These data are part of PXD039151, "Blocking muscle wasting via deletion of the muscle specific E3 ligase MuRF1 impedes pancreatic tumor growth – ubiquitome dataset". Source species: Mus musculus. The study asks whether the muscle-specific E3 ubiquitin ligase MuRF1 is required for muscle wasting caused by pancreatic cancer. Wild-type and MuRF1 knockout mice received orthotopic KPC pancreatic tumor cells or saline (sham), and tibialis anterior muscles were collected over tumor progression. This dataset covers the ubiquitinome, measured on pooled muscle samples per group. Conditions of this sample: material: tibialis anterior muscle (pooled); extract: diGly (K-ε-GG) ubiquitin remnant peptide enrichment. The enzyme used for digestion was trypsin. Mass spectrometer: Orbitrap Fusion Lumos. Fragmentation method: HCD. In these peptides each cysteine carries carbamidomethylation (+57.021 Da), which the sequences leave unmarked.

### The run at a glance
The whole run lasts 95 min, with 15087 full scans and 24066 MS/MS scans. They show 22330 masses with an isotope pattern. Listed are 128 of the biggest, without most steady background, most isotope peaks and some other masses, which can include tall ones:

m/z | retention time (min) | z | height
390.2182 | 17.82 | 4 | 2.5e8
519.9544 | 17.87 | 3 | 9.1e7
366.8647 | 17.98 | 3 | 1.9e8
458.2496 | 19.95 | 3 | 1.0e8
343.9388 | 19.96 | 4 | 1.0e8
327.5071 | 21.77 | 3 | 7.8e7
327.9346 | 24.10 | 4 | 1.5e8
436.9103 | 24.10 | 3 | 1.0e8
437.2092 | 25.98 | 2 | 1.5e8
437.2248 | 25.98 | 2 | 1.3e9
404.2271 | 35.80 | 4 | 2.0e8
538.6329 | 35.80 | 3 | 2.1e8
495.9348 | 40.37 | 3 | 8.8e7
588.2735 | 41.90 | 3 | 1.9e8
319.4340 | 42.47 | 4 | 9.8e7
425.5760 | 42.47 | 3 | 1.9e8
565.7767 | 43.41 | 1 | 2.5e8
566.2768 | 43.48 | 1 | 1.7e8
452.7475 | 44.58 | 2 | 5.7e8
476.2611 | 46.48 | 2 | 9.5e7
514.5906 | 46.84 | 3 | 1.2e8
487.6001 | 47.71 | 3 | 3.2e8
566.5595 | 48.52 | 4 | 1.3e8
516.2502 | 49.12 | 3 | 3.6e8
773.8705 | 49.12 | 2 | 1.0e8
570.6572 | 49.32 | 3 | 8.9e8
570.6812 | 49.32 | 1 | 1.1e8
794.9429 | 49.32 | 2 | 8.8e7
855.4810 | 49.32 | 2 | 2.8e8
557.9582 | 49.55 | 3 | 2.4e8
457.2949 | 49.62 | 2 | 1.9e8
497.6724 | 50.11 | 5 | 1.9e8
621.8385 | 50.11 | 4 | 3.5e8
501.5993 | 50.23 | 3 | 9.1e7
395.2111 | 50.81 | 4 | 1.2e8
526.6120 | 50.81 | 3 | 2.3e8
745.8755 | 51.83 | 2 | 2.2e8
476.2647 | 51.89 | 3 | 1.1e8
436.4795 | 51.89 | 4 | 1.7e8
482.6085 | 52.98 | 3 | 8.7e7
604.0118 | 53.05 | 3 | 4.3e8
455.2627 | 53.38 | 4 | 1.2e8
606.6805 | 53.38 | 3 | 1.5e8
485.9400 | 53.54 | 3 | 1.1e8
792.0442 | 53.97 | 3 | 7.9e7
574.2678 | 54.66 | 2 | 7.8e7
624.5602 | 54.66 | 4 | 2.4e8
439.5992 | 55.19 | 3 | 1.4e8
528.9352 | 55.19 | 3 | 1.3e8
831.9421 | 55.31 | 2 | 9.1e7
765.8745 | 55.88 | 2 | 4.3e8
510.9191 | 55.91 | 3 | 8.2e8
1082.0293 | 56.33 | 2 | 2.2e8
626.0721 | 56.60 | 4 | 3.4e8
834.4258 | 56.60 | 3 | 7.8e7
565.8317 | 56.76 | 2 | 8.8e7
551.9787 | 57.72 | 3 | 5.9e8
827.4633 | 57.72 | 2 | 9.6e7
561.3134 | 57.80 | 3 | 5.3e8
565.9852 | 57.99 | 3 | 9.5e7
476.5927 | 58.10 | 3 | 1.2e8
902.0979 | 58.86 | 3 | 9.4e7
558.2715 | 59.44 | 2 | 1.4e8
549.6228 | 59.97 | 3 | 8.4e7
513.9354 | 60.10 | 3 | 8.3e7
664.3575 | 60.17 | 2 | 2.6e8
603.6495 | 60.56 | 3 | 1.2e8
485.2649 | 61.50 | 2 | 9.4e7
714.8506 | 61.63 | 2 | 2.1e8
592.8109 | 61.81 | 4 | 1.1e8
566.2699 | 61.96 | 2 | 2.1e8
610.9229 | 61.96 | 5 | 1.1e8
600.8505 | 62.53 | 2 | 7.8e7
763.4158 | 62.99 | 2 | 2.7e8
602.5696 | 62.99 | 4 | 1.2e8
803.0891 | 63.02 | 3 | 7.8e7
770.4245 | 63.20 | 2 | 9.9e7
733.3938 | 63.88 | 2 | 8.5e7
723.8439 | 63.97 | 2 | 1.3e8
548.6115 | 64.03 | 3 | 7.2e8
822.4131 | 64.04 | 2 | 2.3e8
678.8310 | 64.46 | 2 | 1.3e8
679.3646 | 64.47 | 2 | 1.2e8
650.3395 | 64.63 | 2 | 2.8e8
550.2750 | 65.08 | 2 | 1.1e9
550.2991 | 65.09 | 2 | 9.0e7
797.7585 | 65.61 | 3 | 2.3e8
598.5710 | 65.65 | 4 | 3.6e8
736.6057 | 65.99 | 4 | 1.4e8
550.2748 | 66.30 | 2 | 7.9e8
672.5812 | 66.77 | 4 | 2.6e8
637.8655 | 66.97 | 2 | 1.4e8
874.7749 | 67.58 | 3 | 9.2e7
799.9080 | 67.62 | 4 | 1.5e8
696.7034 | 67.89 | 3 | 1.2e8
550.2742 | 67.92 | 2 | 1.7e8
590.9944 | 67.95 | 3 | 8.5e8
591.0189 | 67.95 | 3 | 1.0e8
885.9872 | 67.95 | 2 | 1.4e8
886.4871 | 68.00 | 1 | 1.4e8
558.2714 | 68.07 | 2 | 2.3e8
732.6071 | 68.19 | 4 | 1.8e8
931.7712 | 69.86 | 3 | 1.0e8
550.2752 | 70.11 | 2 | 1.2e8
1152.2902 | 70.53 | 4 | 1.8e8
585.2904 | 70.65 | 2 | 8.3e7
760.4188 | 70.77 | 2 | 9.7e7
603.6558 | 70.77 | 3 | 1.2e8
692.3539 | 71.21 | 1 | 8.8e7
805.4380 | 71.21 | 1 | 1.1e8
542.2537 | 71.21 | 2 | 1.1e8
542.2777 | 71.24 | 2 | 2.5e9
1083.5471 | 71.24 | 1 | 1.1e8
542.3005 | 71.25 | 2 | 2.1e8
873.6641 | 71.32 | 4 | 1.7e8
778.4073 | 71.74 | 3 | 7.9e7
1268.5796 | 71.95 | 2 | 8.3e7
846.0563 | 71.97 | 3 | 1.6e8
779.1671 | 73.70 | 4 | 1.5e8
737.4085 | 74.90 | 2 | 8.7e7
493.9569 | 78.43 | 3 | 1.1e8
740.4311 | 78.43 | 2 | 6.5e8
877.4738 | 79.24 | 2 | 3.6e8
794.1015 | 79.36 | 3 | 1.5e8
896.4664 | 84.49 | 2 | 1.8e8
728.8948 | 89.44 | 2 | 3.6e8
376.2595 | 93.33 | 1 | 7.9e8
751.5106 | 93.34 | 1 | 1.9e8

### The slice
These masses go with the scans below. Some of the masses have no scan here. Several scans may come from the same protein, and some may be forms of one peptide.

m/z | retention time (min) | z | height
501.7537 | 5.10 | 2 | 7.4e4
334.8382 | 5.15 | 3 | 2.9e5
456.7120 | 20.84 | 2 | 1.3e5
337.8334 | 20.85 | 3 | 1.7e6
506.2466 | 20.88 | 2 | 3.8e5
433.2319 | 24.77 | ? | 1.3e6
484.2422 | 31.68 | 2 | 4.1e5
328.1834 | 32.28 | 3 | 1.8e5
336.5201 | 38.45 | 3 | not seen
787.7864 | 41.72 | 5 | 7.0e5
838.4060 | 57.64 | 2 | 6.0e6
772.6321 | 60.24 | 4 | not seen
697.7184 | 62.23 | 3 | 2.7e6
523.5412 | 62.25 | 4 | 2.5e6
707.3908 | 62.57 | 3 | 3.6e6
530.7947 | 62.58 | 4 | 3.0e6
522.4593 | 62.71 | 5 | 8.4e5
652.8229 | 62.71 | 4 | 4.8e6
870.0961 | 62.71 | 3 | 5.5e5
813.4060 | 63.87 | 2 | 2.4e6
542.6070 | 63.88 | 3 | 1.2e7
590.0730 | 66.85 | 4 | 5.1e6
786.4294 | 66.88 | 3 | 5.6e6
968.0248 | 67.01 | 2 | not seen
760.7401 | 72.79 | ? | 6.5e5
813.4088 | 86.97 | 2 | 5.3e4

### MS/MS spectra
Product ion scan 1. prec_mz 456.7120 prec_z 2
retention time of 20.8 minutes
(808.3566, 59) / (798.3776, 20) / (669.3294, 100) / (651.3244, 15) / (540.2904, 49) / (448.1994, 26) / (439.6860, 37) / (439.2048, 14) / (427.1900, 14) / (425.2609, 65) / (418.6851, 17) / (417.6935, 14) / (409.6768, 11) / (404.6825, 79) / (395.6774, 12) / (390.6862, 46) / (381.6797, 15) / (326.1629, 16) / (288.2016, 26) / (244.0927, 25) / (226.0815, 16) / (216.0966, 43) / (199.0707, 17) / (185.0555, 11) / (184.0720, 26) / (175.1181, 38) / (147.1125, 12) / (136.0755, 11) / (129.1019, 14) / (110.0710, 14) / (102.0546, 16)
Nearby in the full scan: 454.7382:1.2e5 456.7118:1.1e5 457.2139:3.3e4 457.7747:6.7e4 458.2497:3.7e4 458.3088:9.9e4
Likeliest peptide: NEEDHLR [99%]
Source protein: Creatine kinase M-type (Ckm, P07310) (or a close relative)
Peaks accounted for: 669.3294 = y5, 425.2609 = y3, 540.2904 = y4, 390.6862 = y6-H2O 2+, 216.0966 = a2, 175.1181 = y1, 288.2016 = y2, 448.1994 = precursor-NH3 2+, 244.0927 = b2, 798.3776 = y6, 226.0815 = b2-H2O, 102.0546 = imm(E), 326.1629 = y5-H2O 2+, 651.3244 = y5-H2O, 110.0710 = imm(H)

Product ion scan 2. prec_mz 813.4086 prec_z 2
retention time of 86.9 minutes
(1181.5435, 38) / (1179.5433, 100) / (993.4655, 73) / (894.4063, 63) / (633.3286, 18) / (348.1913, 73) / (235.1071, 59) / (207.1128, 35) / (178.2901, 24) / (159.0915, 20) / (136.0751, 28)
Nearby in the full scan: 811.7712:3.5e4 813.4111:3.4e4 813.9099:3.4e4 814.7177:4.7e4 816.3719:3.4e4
Likeliest peptide: SFLVWVNEED[Dehydrated]HLR [25%] / SFLVWVNE[Dehydrated]EDHLR [5%] / SFLVWVNEE[Dehydrated]DHLR [5%] / none of these [65%]
Same sequence; the site is what is uncertain.
Source protein: Creatine kinase M-type (Ckm, P07310), if the peptide is right
Fragments explained for the first candidate: 1179.5433 = y9, 348.1913 = b3, 993.4655 = y8, 894.4063 = y7, 235.1071 = b2, 207.1128 = a2, 159.0915 = imm(W), 633.3286 = b5

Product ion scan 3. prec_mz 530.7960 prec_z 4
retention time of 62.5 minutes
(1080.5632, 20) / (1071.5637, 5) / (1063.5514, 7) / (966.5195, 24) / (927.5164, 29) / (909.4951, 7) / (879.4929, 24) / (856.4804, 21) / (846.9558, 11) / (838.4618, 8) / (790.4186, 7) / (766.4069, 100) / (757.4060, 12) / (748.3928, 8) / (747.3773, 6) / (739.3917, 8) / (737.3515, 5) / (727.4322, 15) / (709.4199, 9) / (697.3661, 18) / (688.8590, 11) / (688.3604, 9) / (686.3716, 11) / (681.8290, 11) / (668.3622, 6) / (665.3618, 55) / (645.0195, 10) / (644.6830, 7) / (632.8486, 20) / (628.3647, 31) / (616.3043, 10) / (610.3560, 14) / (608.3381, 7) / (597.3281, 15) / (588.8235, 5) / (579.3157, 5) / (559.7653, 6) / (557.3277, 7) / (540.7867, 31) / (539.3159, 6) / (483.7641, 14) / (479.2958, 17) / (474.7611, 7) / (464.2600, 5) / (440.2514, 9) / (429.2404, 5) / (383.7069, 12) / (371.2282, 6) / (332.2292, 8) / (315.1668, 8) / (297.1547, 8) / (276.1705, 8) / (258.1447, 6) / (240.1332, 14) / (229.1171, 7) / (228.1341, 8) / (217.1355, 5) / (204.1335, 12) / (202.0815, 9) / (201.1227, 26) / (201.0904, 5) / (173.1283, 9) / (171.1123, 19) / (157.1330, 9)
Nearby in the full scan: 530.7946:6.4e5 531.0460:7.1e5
Likeliest peptide: AVEKLSVEALNSLTGEFKGK [99%]
Source protein: Creatine kinase M-type (Ckm, P07310)
Peaks accounted for: 766.4069 = y7, 665.3618 = y6, 540.7867 = y10 2+, 628.3647 = b6, 927.5164 = b9, 201.1227 = internal LS, 879.4929 = y8, 966.5195 = y9, 856.4804 = b8, 1080.5632 = y10, 632.8486 = y12 2+, 171.1123 = b2, 697.3661 = y13 2+, 479.2958 = y4, 597.3281 = y11 2+, 727.4322 = b7, 240.1332 = internal EK-H2O, 610.3560 = b6-H2O, 483.7641 = y9 2+, 383.7069 = y7 2+, 204.1335 = y2, 688.8590 = y13-NH3 2+, 846.9558 = y16 2+, 688.3604 = y13-H2O 2+, 440.2514 = y8 2+, 709.4199 = b7-H2O, 173.1283 = internal LS-CO, 202.0815 = internal NS, 276.1705 = internal FK, 315.1668 = internal LNS, 228.1341 = internal LN, 748.3928 = y7-H2O, 332.2292 = y3, 297.1547 = internal LNS-H2O, 838.4618 = b8-H2O, 790.4186 = y15 2+, 608.3381 = y5, 474.7611 = y9-H2O 2+, 229.1171 = internal VE, 909.4951 = b9-H2O, 258.1447 = internal EK, 371.2282 = internal EKL, 464.2600 = b9 2+

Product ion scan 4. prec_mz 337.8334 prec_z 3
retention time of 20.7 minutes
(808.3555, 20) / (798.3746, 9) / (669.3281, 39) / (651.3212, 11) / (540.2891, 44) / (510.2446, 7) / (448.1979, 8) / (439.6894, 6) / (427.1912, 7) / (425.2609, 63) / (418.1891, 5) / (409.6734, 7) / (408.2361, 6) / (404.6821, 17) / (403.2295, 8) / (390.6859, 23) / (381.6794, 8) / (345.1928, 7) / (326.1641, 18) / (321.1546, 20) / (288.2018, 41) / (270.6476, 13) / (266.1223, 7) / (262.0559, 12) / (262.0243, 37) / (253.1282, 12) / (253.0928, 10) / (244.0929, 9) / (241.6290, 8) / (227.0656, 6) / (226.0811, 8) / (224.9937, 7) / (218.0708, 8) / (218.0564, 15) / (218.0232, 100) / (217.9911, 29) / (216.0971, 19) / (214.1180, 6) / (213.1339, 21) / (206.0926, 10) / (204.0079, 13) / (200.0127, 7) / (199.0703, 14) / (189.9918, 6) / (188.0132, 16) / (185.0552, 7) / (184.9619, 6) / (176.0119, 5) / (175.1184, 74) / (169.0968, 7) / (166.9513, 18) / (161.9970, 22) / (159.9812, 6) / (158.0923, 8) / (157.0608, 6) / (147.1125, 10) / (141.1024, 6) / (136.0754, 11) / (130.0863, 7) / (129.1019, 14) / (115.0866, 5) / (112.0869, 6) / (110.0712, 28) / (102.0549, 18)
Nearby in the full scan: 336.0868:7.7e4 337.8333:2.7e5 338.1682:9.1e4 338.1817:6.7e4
Relative to scan 1, this peptide measures about 99.07 Da heavier. The two peak together, so the shorter may have broken off the longer in the ion source. The peaks in common include scan 1's y1, y2, y3, y4, y5 and y6.
Likeliest peptide: VNEEDHLR [99%]
Source protein: Creatine kinase M-type (Ckm, P07310)
Peaks accounted for: 175.1184 = y1, 425.2609 = y3, 540.2891 = y4, 288.2018 = y2, 669.3281 = y5, 110.0712 = imm(H), 390.6859 = y6-H2O 2+, 213.1339 = y3 2+, 326.1641 = y5-H2O 2+, 102.0549 = imm(E), 270.6476 = y4 2+, 651.3212 = y5-H2O, 798.3746 = y6, 448.1979 = y7-NH3 2+, 158.0923 = y1-NH3, 214.1180 = b2, 408.2361 = y3-NH3, 112.0869 = imm(R-NH3)

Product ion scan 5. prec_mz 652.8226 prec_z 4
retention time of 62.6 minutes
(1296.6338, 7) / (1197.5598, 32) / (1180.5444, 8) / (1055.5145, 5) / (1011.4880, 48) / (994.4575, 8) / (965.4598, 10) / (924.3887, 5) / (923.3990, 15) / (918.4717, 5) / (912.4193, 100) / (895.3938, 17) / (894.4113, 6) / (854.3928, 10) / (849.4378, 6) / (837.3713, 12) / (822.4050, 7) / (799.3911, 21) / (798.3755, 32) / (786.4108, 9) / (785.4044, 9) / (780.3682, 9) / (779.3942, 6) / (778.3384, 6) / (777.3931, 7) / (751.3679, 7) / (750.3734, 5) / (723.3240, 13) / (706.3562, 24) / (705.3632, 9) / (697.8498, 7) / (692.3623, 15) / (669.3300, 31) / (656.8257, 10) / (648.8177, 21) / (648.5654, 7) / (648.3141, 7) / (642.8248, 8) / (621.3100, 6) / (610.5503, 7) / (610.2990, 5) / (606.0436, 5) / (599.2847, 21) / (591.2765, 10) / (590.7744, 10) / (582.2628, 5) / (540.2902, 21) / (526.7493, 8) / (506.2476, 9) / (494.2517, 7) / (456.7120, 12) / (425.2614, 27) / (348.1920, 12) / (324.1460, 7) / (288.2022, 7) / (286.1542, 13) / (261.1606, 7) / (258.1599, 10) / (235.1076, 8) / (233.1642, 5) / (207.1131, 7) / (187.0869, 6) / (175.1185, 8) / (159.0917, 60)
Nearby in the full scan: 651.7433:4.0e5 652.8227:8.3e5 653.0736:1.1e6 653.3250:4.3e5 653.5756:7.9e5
Against scan 4, this peptide measures about 1596.78 Da heavier. Recurring here: that scan's y1, y2, y3, y4, y5 and y6.
Likeliest peptide: GIWHNDNKSFLVWVNEEDHLR [99%]
Source protein: Creatine kinase M-type (Ckm, P07310)
Peaks accounted for: 912.4193 = y7, 159.0917 = imm(W), 1011.4880 = y8, 798.3755 = y6, 1197.5598 = y9, 669.3300 = y5, 425.2614 = y3, 706.3562 = b12 2+, 599.2847 = y9 2+, 648.8177 = y10 2+, 540.2902 = y4, 799.3911 = b13 2+, 895.3938 = y7-NH3, 286.1542 = internal VW, 723.3240 = b6, 837.3713 = b7, 456.7120 = y7 2+, 348.1920 = internal SFL, 258.1599 = internal VW-CO, 656.8257 = b11 2+, 591.2765 = y9-NH3 2+ iso1, 965.4598 = b8, 590.7744 = y9-NH3 2+, 506.2476 = y8 2+, 705.3632 = y11 2+, 780.3682 = y6-H2O, 235.1076 = internal SF, 994.4575 = y8-NH3, 175.1185 = y1, 1180.5444 = y9-NH3, 526.7493 = b9 2+, 697.8498 = b12-NH3 2+, 288.2022 = y2, 324.1460 = internal WH, 1296.6338 = y10, 751.3679 = y18 3+, 494.2517 = b4, 207.1131 = internal SF-CO, 261.1606 = internal FL, 610.5503 = y19 4+ iso1, 648.5654 = precursor-NH3 4+, 648.3141 = precursor-H2O 4+, 822.4050 = y13 2+, 894.4113 = y7-H2O, 610.2990 = y19 4+, 233.1642 = internal FL-CO

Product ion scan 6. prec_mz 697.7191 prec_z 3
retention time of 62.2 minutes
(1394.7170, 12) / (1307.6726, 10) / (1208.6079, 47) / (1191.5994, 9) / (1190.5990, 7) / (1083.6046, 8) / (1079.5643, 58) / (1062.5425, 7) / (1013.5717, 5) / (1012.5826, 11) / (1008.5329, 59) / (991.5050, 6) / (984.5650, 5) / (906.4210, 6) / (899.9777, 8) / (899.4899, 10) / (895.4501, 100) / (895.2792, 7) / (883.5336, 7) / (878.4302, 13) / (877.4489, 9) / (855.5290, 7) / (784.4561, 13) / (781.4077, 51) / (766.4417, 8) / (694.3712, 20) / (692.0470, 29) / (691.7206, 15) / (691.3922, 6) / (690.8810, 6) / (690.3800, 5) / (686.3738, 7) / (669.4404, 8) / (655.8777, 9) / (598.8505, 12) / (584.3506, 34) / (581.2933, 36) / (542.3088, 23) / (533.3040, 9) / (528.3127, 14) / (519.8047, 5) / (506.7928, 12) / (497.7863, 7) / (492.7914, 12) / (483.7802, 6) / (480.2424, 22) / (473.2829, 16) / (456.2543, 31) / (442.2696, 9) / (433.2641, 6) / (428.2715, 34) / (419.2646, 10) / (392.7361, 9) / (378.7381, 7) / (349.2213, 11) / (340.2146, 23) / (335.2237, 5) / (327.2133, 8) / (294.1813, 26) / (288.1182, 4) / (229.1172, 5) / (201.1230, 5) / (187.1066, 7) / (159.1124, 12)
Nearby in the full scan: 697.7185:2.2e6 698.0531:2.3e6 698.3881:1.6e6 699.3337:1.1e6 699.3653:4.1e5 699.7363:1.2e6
Likeliest peptide: RAVEKLSVEALNSLTGEFK [99%]
Source protein: Creatine kinase M-type (Ckm, P07310)
Peaks accounted for: 895.4501 = y8, 1008.5329 = y9, 1079.5643 = y10, 781.4077 = y7, 1208.6079 = y11, 581.2933 = y5, 584.3506 = b5, 456.2543 = b4, 692.0470 = precursor-NH3 3+, 294.1813 = y2, 542.3088 = b10 2+, 340.2146 = b6-H2O 2+, 480.2424 = y4, 694.3712 = y6, 691.7206 = precursor-H2O 3+, 784.4561 = b7, 878.4302 = y8-NH3, 598.8505 = b11 2+, 1394.7170 = y13, 159.1124 = internal SV-CO, 506.7928 = b9 2+, 1012.5826 = b9, 349.2213 = b6 2+, 1307.6726 = y12, 899.4899 = b17 2+, 533.3040 = b10-H2O 2+, 877.4489 = y8-H2O, 392.7361 = b7 2+, 442.2696 = b8 2+, 655.8777 = b12 2+, 1191.5994 = y11-NH3, 1083.6046 = b10, 327.2133 = b3, 883.5336 = b8, 187.1066 = internal SV, 1190.5990 = y11-H2O, 1062.5425 = y10-NH3, 497.7863 = b9-H2O 2+, 991.5050 = y9-NH3, 690.8810 = b13-NH3 2+, 433.2641 = b8-H2O 2+, 229.1172 = internal VE, 201.1230 = internal LS, 690.3800 = b13-H2O 2+, 288.1182 = internal TGE

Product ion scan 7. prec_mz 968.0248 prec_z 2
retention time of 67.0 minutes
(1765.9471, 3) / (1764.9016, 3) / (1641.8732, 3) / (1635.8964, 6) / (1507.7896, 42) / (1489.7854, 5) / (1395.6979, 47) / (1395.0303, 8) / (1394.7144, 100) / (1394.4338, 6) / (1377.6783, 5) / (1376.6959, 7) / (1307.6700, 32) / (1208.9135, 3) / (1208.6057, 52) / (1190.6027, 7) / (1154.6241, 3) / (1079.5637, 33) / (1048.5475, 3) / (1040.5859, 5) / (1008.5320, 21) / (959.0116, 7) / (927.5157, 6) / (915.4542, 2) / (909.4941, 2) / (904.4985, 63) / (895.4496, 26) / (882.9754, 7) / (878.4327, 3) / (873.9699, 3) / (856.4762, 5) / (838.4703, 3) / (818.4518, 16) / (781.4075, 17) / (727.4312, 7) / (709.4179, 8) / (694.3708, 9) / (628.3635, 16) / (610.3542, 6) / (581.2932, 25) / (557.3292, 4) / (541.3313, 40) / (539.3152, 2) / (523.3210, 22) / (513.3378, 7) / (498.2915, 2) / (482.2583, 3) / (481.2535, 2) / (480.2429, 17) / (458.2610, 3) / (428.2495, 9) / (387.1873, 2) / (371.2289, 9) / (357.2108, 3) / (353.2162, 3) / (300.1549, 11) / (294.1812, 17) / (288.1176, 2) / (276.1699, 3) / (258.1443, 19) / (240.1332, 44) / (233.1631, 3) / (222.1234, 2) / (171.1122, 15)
Relative to scan 6, the neutral mass is about 156.10 Da lighter. Recurring here: scan 6's y6, y7, y8, y9, y10, y11, y12 and y13. Moved by the same mass: that scan's b3 to 171.1122 (b2 here), b4 to 300.1549 (b3 here), b5 to 428.2495 (b4 here), b7 to 628.3635 (b6 here), b8 to 727.4312 (b7 here).
Likeliest peptide: AVEKLSVEALNSLTGEFK [99%]
Source protein: Creatine kinase M-type (Ckm, P07310)
Peaks accounted for: 1394.7144 = y13, 1208.6057 = y11, 240.1332 = internal EK-H2O, 1507.7896 = y14, 541.3313 = b5, 1079.5637 = y10, 1307.6700 = y12, 895.4496 = y8, 581.2932 = y5, 523.3210 = b5-H2O, 1008.5320 = y9, 258.1443 = internal EK, 294.1812 = y2, 781.4075 = y7, 480.2429 = y4, 628.3635 = b6, 818.4518 = y15 2+, 171.1122 = b2, 300.1549 = b3, 428.2495 = b4, 694.3708 = y6, 371.2289 = internal EKL, 709.4179 = b7-H2O, 1190.6027 = y11-H2O, 1376.6959 = y13-H2O, 513.3378 = a5, 882.9754 = y16 2+, 727.4312 = b7, 959.0116 = precursor-H2O 2+, 1635.8964 = y15, 610.3542 = b6-H2O, 927.5157 = b9, 856.4762 = b8, 1040.5859 = b10, 1377.6783 = y13-NH3, 1489.7854 = y14-H2O, 353.2162 = internal EKL-H2O, 1154.6241 = b11, 838.4703 = b8-H2O, 878.4327 = y8-NH3, 873.9699 = y16-H2O 2+, 1641.8732 = b16, 357.2108 = internal VEK, 458.2610 = internal EKLS, 276.1699 = y2-H2O, 909.4941 = b9-H2O, 387.1873 = internal SVEA, 288.1176 = internal TGE

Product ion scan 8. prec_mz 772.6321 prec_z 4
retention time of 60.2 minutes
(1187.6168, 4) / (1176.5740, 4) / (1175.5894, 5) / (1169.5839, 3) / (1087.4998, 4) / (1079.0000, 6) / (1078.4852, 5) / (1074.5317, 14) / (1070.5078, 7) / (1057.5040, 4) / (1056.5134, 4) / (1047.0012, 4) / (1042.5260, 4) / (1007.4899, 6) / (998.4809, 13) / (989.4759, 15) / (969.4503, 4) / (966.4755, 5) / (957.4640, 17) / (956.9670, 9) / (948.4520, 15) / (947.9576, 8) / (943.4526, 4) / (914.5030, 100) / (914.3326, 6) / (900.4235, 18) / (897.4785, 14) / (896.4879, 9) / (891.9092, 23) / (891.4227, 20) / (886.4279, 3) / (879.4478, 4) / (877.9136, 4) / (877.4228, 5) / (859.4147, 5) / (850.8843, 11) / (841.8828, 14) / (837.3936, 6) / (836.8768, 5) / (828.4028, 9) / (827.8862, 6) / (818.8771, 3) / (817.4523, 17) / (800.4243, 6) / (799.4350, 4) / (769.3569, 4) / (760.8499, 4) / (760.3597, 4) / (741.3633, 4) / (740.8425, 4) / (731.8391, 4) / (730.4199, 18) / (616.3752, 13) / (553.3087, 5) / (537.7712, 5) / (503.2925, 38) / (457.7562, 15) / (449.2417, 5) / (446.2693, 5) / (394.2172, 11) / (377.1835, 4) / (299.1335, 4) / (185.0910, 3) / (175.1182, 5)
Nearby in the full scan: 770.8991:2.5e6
Likeliest peptide: KAGHP[Oxidation]FM[Oxidation]WNEHLGYVLTCPSNLGTGLR [35%] / KAGHPFM[Oxidation]W[Oxidation]NEHLGYVLTCPSNLGTGLR [25%] / KAGHP[Oxidation]FMW[Oxidation]NEHLGYVLTCPSNLGTGLR [5%] / none of these [35%]
Same sequence; the site is what is uncertain.
Source protein: Creatine kinase M-type (Ckm, P07310), if the peptide is right
Fragments explained for the first candidate: 914.5030 = y9, 503.2925 = y5, 891.9092 = b15-NH3 2+, 891.4227 = b15-H2O 2+, 730.4199 = y7, 900.4235 = b15 2+, 817.4523 = y8, 957.4640 = b16 2+ iso1, 948.4520 = b16-NH3 2+, 457.7562 = y9 2+, 841.8828 = b14-H2O 2+, 897.4785 = y9-NH3, 1074.5317 = y10, 616.3752 = y6, 998.4809 = b17-H2O 2+, 850.8843 = b14 2+, 394.2172 = b4, 896.4879 = y9-H2O, 956.9670 = b16 2+, 947.9576 = b16-H2O 2+, 800.4243 = y8-NH3, 1079.0000 = b18-NH3 2+, 1007.4899 = b17 2+, 1078.4852 = b18-H2O 2+, 537.7712 = y10 2+, 1175.5894 = y11, 446.2693 = y4, 449.2417 = y9-NH3 2+, 175.1182 = y1, 299.1335 = internal PSN, 799.4350 = y8-H2O, 731.8391 = b12-H2O 2+, 1057.5040 = y10-NH3, 1056.5134 = y10-H2O, 769.3569 = b13 2+, 760.8499 = b13-NH3 2+, 740.8425 = b12 2+, 760.3597 = b13-H2O 2+, 1087.4998 = b18 2+, 969.4503 = b8-H2O, 1042.5260 = y19-NH3 2+, 185.0910 = internal PS

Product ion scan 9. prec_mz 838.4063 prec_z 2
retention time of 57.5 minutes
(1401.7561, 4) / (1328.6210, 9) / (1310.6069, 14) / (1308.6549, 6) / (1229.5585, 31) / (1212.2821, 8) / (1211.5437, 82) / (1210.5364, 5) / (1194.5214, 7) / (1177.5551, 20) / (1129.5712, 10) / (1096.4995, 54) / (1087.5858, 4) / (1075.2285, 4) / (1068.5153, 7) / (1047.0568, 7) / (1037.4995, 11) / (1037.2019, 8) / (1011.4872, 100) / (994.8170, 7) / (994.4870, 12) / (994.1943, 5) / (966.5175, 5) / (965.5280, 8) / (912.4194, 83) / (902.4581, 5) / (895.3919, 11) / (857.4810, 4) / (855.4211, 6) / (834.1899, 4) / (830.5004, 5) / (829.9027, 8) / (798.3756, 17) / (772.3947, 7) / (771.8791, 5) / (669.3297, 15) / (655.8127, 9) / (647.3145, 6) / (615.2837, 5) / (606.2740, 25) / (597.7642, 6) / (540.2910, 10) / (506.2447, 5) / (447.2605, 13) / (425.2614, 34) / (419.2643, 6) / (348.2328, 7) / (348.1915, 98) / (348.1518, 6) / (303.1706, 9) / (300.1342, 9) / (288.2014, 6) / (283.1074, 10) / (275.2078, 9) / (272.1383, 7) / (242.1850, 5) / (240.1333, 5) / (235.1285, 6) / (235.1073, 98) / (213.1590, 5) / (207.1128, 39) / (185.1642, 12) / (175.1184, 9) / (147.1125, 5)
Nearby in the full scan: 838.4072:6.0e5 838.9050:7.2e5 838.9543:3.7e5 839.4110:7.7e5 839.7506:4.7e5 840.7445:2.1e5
Relative to scan 4, the neutral mass is about 664.32 Da heavier. The peaks in common include scan 4's y1, y2, y3, y4, y5 and y6.
Likeliest peptide: SFLVW[Dioxidation]VNEEDHLR [90%]
Source protein: Creatine kinase M-type (Ckm, P07310)
Peaks accounted for: 1011.4872 = y8, 235.1073 = b2, 348.1915 = b3, 912.4194 = y7, 1211.5437 = y9-H2O, 207.1128 = a2, 425.2614 = y3, 1229.5585 = y9, 606.2740 = y9-H2O 2+, 798.3756 = y6, 669.3297 = y5, 1310.6069 = y10-H2O, 447.2605 = b4, 185.1642 = internal LV-CO, 895.3919 = y7-NH3, 540.2910 = y4, 175.1184 = y1, 1328.6210 = y10, 655.8127 = y10-H2O 2+, 829.9027 = precursor-NH3 2+, 419.2643 = a4, 288.2014 = y2, 647.3145 = b5-H2O, 506.2447 = y8 2+, 213.1590 = internal LV, 615.2837 = y9 2+

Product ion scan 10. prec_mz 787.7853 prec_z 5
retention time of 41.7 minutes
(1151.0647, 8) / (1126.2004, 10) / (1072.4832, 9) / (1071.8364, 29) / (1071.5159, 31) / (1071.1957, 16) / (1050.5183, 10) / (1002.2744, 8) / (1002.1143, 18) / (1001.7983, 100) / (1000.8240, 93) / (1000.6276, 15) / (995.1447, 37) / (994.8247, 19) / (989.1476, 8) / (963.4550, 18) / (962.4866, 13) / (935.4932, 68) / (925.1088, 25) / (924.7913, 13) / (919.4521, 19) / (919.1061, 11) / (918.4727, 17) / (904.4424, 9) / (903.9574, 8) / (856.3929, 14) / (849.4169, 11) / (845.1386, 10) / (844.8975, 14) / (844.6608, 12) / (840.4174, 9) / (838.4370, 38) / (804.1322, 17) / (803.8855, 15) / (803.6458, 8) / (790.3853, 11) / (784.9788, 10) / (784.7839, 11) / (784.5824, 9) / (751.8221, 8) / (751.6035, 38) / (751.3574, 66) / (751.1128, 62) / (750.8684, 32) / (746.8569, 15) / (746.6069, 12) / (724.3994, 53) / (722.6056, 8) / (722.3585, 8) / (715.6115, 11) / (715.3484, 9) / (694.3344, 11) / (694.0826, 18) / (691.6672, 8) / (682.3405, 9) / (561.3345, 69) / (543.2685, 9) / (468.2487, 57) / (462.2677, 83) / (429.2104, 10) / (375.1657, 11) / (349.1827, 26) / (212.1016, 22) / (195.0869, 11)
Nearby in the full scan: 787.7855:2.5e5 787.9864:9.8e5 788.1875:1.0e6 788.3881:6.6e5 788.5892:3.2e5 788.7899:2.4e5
Likeliest peptide: HGGYKPTDKHK[GG]TDLNHENLKGGDDLDPNYVLSSR [45%] / HGGYKPTDK[GG]HKTDLNHENLKGGDDLDPNYVLSSR [40%] / none of these [15%]
Same sequence; the site is what is uncertain.
Source protein: Creatine kinase M-type (Ckm, P07310)
Fragments explained for the first candidate: 1000.8240 = b26 3+, 462.2677 = y4, 561.3345 = y5, 935.4932 = y8, 468.2487 = y8 2+, 724.3994 = y6, 838.4370 = y7, 349.1827 = y3, 212.1016 = internal PN, 963.4550 = b16-H2O 2+, 918.4727 = y8-NH3, 856.3929 = b8, 790.3853 = b13 2+, 375.1657 = internal PNY, 195.0869 = b2, 1050.5183 = y9, 682.3405 = b11 2+, 543.2685 = b5, 691.6672 = b17 3+, 903.9574 = b15 2+

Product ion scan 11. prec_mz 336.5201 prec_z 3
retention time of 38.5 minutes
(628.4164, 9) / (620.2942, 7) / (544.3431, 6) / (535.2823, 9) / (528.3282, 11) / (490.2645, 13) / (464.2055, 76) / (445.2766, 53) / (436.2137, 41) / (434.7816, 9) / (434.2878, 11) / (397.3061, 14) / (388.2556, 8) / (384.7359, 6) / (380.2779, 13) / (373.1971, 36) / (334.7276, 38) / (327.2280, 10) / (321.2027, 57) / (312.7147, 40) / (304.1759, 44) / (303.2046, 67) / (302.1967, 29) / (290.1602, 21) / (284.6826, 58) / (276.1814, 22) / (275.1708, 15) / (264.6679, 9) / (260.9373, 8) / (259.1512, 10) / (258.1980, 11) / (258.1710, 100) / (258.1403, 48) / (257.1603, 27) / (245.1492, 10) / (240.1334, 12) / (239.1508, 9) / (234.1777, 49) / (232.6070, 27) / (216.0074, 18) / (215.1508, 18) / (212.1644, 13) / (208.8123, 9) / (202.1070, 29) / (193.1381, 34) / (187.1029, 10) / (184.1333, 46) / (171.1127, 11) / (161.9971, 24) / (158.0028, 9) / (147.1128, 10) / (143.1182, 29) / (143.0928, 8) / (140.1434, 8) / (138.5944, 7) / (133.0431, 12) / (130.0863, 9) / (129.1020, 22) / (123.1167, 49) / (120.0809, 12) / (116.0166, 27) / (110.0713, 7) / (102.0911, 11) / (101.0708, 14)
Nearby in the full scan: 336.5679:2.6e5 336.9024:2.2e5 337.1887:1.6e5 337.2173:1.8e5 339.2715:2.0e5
Likeliest peptide: RFCVGLQK [99%]
Source protein: Creatine kinase M-type (Ckm, P07310)
Peaks accounted for: 464.2055 = b3, 445.2766 = y4, 258.1403 = y2-NH3, 304.1759 = b2, 436.2137 = a3, 257.1603 = y2-H2O, 232.6070 = b3 2+, 276.1814 = a2, 129.1020 = y1-H2O, 275.1708 = y2, 101.0708 = imm(Q), 133.0431 = imm(C(cam)), 120.0809 = imm(F), 147.1128 = y1, 130.0863 = y1-NH3, 388.2556 = y3, 620.2942 = b5, 544.3431 = y5

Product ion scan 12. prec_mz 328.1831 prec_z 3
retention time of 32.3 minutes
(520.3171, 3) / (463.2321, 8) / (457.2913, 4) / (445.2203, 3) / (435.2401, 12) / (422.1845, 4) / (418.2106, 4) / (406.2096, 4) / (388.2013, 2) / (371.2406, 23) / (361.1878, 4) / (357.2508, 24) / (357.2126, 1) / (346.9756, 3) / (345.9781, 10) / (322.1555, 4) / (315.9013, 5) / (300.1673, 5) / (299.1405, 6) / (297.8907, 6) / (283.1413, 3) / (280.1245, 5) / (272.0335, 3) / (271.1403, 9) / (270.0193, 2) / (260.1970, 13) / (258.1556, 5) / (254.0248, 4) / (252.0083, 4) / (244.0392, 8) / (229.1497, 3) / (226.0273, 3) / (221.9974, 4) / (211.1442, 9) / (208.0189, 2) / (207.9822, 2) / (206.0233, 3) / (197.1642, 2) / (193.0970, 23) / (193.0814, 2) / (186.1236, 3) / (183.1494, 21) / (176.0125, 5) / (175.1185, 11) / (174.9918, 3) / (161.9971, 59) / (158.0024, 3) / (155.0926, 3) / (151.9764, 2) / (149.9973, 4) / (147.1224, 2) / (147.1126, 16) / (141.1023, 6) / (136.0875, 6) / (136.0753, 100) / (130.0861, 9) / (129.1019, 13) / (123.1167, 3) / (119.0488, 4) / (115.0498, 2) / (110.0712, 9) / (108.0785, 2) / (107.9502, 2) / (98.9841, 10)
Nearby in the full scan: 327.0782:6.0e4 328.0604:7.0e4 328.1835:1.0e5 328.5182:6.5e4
Likeliest peptide: GK[GG]YYPLK [95%]
Source protein: Creatine kinase M-type (Ckm, P07310)
Peaks accounted for: 136.0753 = imm(Y), 357.2508 = y3, 147.1126 = y1, 260.1970 = y2, 129.1019 = y1-H2O, 435.2401 = a3, 130.0861 = y1-NH3, 463.2321 = b3, 300.1673 = b2, 520.3171 = y4, 445.2203 = b3-H2O, 283.1413 = b2-NH3

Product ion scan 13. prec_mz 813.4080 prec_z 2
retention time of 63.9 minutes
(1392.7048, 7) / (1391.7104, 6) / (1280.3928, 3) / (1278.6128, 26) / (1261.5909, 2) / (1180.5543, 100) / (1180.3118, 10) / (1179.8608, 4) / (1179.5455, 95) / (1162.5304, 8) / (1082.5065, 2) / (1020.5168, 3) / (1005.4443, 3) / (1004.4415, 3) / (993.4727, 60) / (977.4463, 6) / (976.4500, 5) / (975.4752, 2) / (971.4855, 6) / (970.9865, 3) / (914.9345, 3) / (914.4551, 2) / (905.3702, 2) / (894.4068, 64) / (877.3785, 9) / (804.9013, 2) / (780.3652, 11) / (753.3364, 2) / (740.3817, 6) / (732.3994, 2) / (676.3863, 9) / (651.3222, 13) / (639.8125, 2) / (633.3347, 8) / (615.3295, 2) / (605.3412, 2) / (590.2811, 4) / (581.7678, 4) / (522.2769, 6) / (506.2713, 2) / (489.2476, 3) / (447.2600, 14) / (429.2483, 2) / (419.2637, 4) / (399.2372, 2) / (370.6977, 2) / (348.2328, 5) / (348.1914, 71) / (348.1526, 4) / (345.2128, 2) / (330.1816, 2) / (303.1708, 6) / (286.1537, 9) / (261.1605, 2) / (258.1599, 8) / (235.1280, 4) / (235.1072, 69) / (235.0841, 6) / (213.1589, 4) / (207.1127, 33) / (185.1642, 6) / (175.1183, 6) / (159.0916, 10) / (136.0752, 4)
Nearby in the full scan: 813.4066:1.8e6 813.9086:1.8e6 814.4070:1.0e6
Relative to scan 9, this peptide measures about 50.00 Da lighter. The peaks in common include scan 9's b2, b3, b4 and y1. Shifted by that mass, divided by the ion's charge: that scan's y9 to 1179.5455, y9 2+ to 590.2811, y10 to 1278.6128.
Likeliest peptide: SFLVWVNEED[Dehydrated]HLR [85%] / none of these [15%]
Source protein: Creatine kinase M-type (Ckm, P07310)
Peaks accounted for: 1180.5543 = y9 iso1, 1179.5455 = y9, 348.1914 = b3, 235.1072 = b2, 894.4068 = y7, 993.4727 = y8, 207.1127 = a2, 1278.6128 = y10, 447.2600 = b4, 651.3222 = y5, 780.3652 = y6, 159.0916 = imm(W), 877.3785 = y7-NH3, 286.1537 = internal VW, 1162.5304 = y9-NH3, 258.1599 = internal VW-CO, 633.3347 = b5, 1392.7048 = y11 iso1, 522.2769 = y4, 185.1642 = internal LV-CO, 977.4463 = y8-NH3 iso1, 175.1183 = y1, 235.0841 = internal D[Dehydrated]H, 1391.7104 = y11, 976.4500 = y8-NH3, 419.2637 = a4, 581.7678 = y9-NH3 2+, 590.2811 = y9 2+, 213.1589 = internal LV, 330.1816 = b3-H2O, 399.2372 = internal LVW, 1261.5909 = y10-NH3, 605.3412 = a5, 261.1605 = internal FL, 639.8125 = y10 2+, 429.2483 = b4-H2O, 615.3295 = b5-H2O, 732.3994 = b6, 975.4752 = b8, 804.9013 = precursor-NH3 2+

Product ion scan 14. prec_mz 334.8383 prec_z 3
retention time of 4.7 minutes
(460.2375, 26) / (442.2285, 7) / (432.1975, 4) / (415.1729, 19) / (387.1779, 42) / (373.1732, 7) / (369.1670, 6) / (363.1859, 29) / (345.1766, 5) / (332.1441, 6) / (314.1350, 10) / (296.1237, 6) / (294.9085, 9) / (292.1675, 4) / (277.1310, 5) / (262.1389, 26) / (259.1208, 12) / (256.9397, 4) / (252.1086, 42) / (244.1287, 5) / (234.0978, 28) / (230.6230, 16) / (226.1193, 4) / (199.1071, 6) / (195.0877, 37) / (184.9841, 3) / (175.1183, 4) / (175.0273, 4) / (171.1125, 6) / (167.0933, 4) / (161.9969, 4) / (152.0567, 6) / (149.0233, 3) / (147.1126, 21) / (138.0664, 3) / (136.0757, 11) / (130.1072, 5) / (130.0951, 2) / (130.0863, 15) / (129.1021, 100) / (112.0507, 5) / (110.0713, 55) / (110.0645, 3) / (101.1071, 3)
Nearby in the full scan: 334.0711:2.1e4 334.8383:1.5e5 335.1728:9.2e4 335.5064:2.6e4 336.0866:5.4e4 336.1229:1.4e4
Likeliest peptide: HGGYKPTDK [99%]
Source protein: Creatine kinase M-type (Ckm, P07310)
Peaks accounted for: 129.1021 = y1-H2O, 110.0713 = imm(H), 387.1779 = a4, 252.1086 = b3, 195.0877 = b2, 363.1859 = y3, 234.0978 = b3-H2O, 460.2375 = y4, 262.1389 = y2, 147.1126 = y1, 415.1729 = b4, 230.6230 = y4 2+, 130.0863 = y1-NH3, 136.0757 = imm(Y), 314.1350 = internal PTD, 442.2285 = y4-H2O, 171.1125 = internal PT-CO, 296.1237 = internal PTD-H2O, 199.1071 = internal PT, 345.1766 = y3-H2O, 244.1287 = y2-H2O, 130.1072 = y1-H2O iso1, 292.1675 = internal YK, 167.0933 = a2, 101.1071 = imm(K)

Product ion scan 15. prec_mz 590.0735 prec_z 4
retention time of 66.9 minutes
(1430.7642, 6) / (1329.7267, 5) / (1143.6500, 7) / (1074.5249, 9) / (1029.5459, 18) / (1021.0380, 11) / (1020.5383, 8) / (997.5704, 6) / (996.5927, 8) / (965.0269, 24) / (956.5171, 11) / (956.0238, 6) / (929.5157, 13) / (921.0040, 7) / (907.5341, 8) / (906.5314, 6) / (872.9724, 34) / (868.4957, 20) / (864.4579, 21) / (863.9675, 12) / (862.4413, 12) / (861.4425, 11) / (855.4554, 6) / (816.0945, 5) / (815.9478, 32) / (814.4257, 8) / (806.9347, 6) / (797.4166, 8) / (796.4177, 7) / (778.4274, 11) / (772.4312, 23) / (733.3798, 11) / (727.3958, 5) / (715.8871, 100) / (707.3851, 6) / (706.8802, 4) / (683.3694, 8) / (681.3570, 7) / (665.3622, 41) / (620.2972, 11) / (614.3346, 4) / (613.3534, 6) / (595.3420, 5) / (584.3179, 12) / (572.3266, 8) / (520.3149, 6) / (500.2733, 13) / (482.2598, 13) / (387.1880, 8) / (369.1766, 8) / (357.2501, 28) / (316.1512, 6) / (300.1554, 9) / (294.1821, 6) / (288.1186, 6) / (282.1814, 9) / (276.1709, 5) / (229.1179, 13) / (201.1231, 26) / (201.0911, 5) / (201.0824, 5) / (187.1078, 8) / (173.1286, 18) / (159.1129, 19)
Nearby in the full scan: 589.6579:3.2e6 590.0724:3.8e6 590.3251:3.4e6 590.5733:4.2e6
Likeliest peptide: LSVEALNSLTGEFKGKYYPLK [99%]
Source protein: Creatine kinase M-type (Ckm, P07310)
Peaks accounted for: 715.8871 = y12 2+, 665.3622 = y11 2+, 872.9724 = y15 2+, 815.9478 = y14 2+, 357.2501 = y3, 201.1231 = b2, 965.0269 = y17 2+, 772.4312 = y13 2+, 864.4579 = y15-NH3 2+, 868.4957 = y7, 159.1129 = internal SV-CO, 1029.5459 = y18 2+, 173.1286 = a2, 500.2733 = b5, 482.2598 = b5-H2O, 229.1179 = internal VE, 929.5157 = y16 2+, 863.9675 = y15-H2O 2+, 1021.0380 = y18-NH3 2+, 956.5171 = y17-NH3 2+, 300.1554 = internal VEA, 282.1814 = b3-H2O, 187.1078 = internal SV, 387.1880 = internal SVEA, 683.3694 = y5, 572.3266 = y9 2+, 996.5927 = y8, 797.4166 = b8-NH3, 814.4257 = b8, 1020.5383 = y18-H2O 2+, 921.0040 = y16-NH3 2+, 796.4177 = b8-H2O, 1143.6500 = y9, 520.3149 = y4, 613.3534 = b6, 316.1512 = internal SVE, 707.3851 = y12-NH3 2+, 956.0238 = y17-H2O 2+, 288.1186 = internal TGE, 1430.7642 = y12, 806.9347 = y14-H2O 2+, 727.3958 = b7, 276.1709 = internal FK, 595.3420 = b6-H2O, 1329.7267 = y11, 706.8802 = y12-H2O 2+
Another precursor seems to contribute: RFCVGLQKIEEIFK [z=3] - 294.1821 = y2, 620.2972 = b5, 733.3798 = b6, 861.4425 = b7, 906.5314 = y7

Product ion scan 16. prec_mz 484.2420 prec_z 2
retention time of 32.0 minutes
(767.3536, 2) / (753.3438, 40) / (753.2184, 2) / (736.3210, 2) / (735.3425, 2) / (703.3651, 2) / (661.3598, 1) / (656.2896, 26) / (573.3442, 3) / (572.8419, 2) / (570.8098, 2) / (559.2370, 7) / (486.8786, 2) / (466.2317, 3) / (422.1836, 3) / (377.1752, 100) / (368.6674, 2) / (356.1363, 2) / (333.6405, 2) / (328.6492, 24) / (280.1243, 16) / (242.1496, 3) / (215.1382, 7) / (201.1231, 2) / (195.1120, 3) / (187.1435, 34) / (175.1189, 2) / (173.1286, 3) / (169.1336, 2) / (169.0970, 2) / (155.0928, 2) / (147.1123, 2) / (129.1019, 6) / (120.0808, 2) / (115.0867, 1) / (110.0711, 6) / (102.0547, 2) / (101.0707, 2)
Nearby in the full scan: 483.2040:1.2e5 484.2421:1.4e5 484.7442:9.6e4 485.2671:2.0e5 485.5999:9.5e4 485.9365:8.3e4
Likeliest peptide: TLPPHCSR [99%]
Source protein: Creatine kinase M-type (Ckm, P07310)
Peaks accounted for: 377.1752 = y6 2+, 753.3438 = y6, 187.1435 = a2, 656.2896 = y5, 328.6492 = y5 2+, 280.1243 = y4 2+, 559.2370 = y4, 215.1382 = b2, 110.0711 = imm(H), 195.1120 = internal PP, 422.1836 = y3, 736.3210 = y6-NH3, 175.1189 = y1, 735.3425 = y6-H2O, 368.6674 = y6-NH3 2+

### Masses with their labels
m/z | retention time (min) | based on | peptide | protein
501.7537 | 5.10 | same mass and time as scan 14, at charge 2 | HGGYKPTDK | Ckm
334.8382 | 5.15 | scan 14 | HGGYKPTDK | Ckm
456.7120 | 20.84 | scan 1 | NEEDHLR | Ckm (or a close relative)
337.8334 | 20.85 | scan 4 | VNEEDHLR | Ckm
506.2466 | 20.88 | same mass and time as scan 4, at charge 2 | VNEEDHLR | Ckm
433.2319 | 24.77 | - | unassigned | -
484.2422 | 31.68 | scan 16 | TLPPHCSR | Ckm
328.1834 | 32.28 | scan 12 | GK[GG]YYPLK | Ckm
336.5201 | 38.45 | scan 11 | RFCVGLQK | Ckm
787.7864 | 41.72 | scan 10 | HGGYKPTDKHK[GG]TDLNHENLKGGDDLDPNYVLSSR (site uncertain) | Ckm
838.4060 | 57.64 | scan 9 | SFLVW[Dioxidation]VNEEDHLR | Ckm
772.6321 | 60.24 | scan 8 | KAGHP[Oxidation]FM[Oxidation]WNEHLGYVLTCPSNLGTGLR (only a guess) | Ckm, if the peptide is right
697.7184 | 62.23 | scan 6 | RAVEKLSVEALNSLTGEFK | Ckm
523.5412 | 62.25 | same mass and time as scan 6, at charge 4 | RAVEKLSVEALNSLTGEFK | Ckm
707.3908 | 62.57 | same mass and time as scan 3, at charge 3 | AVEKLSVEALNSLTGEFKGK | Ckm
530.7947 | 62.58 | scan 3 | AVEKLSVEALNSLTGEFKGK | Ckm
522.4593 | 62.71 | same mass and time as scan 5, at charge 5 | GIWHNDNKSFLVWVNEEDHLR | Ckm
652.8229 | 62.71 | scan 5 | GIWHNDNKSFLVWVNEEDHLR | Ckm
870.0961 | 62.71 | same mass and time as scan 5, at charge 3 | GIWHNDNKSFLVWVNEEDHLR | Ckm
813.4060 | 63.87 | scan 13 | SFLVWVNEED[Dehydrated]HLR | Ckm
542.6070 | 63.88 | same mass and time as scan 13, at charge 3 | SFLVWVNEED[Dehydrated]HLR | Ckm
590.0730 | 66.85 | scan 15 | LSVEALNSLTGEFKGKYYPLK | Ckm
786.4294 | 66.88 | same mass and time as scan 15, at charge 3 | LSVEALNSLTGEFKGKYYPLK | Ckm
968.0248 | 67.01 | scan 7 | AVEKLSVEALNSLTGEFK | Ckm
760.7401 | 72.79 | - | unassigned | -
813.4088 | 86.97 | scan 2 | SFLVWVNEED[Dehydrated]HLR (only a guess) | Ckm, if the peptide is right

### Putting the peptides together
- Scans 1, 3, 4, 5, 6, 7, 9, 10, 11, 12, 13, 14, 15 and 16: 13 peptides of Creatine kinase M-type (Ckm, P07310). These scans cover residues 97-130, 141-148, 152-177, 216-236 and 252-259 of its 381 residues. 1 of the peptides could also come from a close relative. Scans 2 and 8 may belong here too.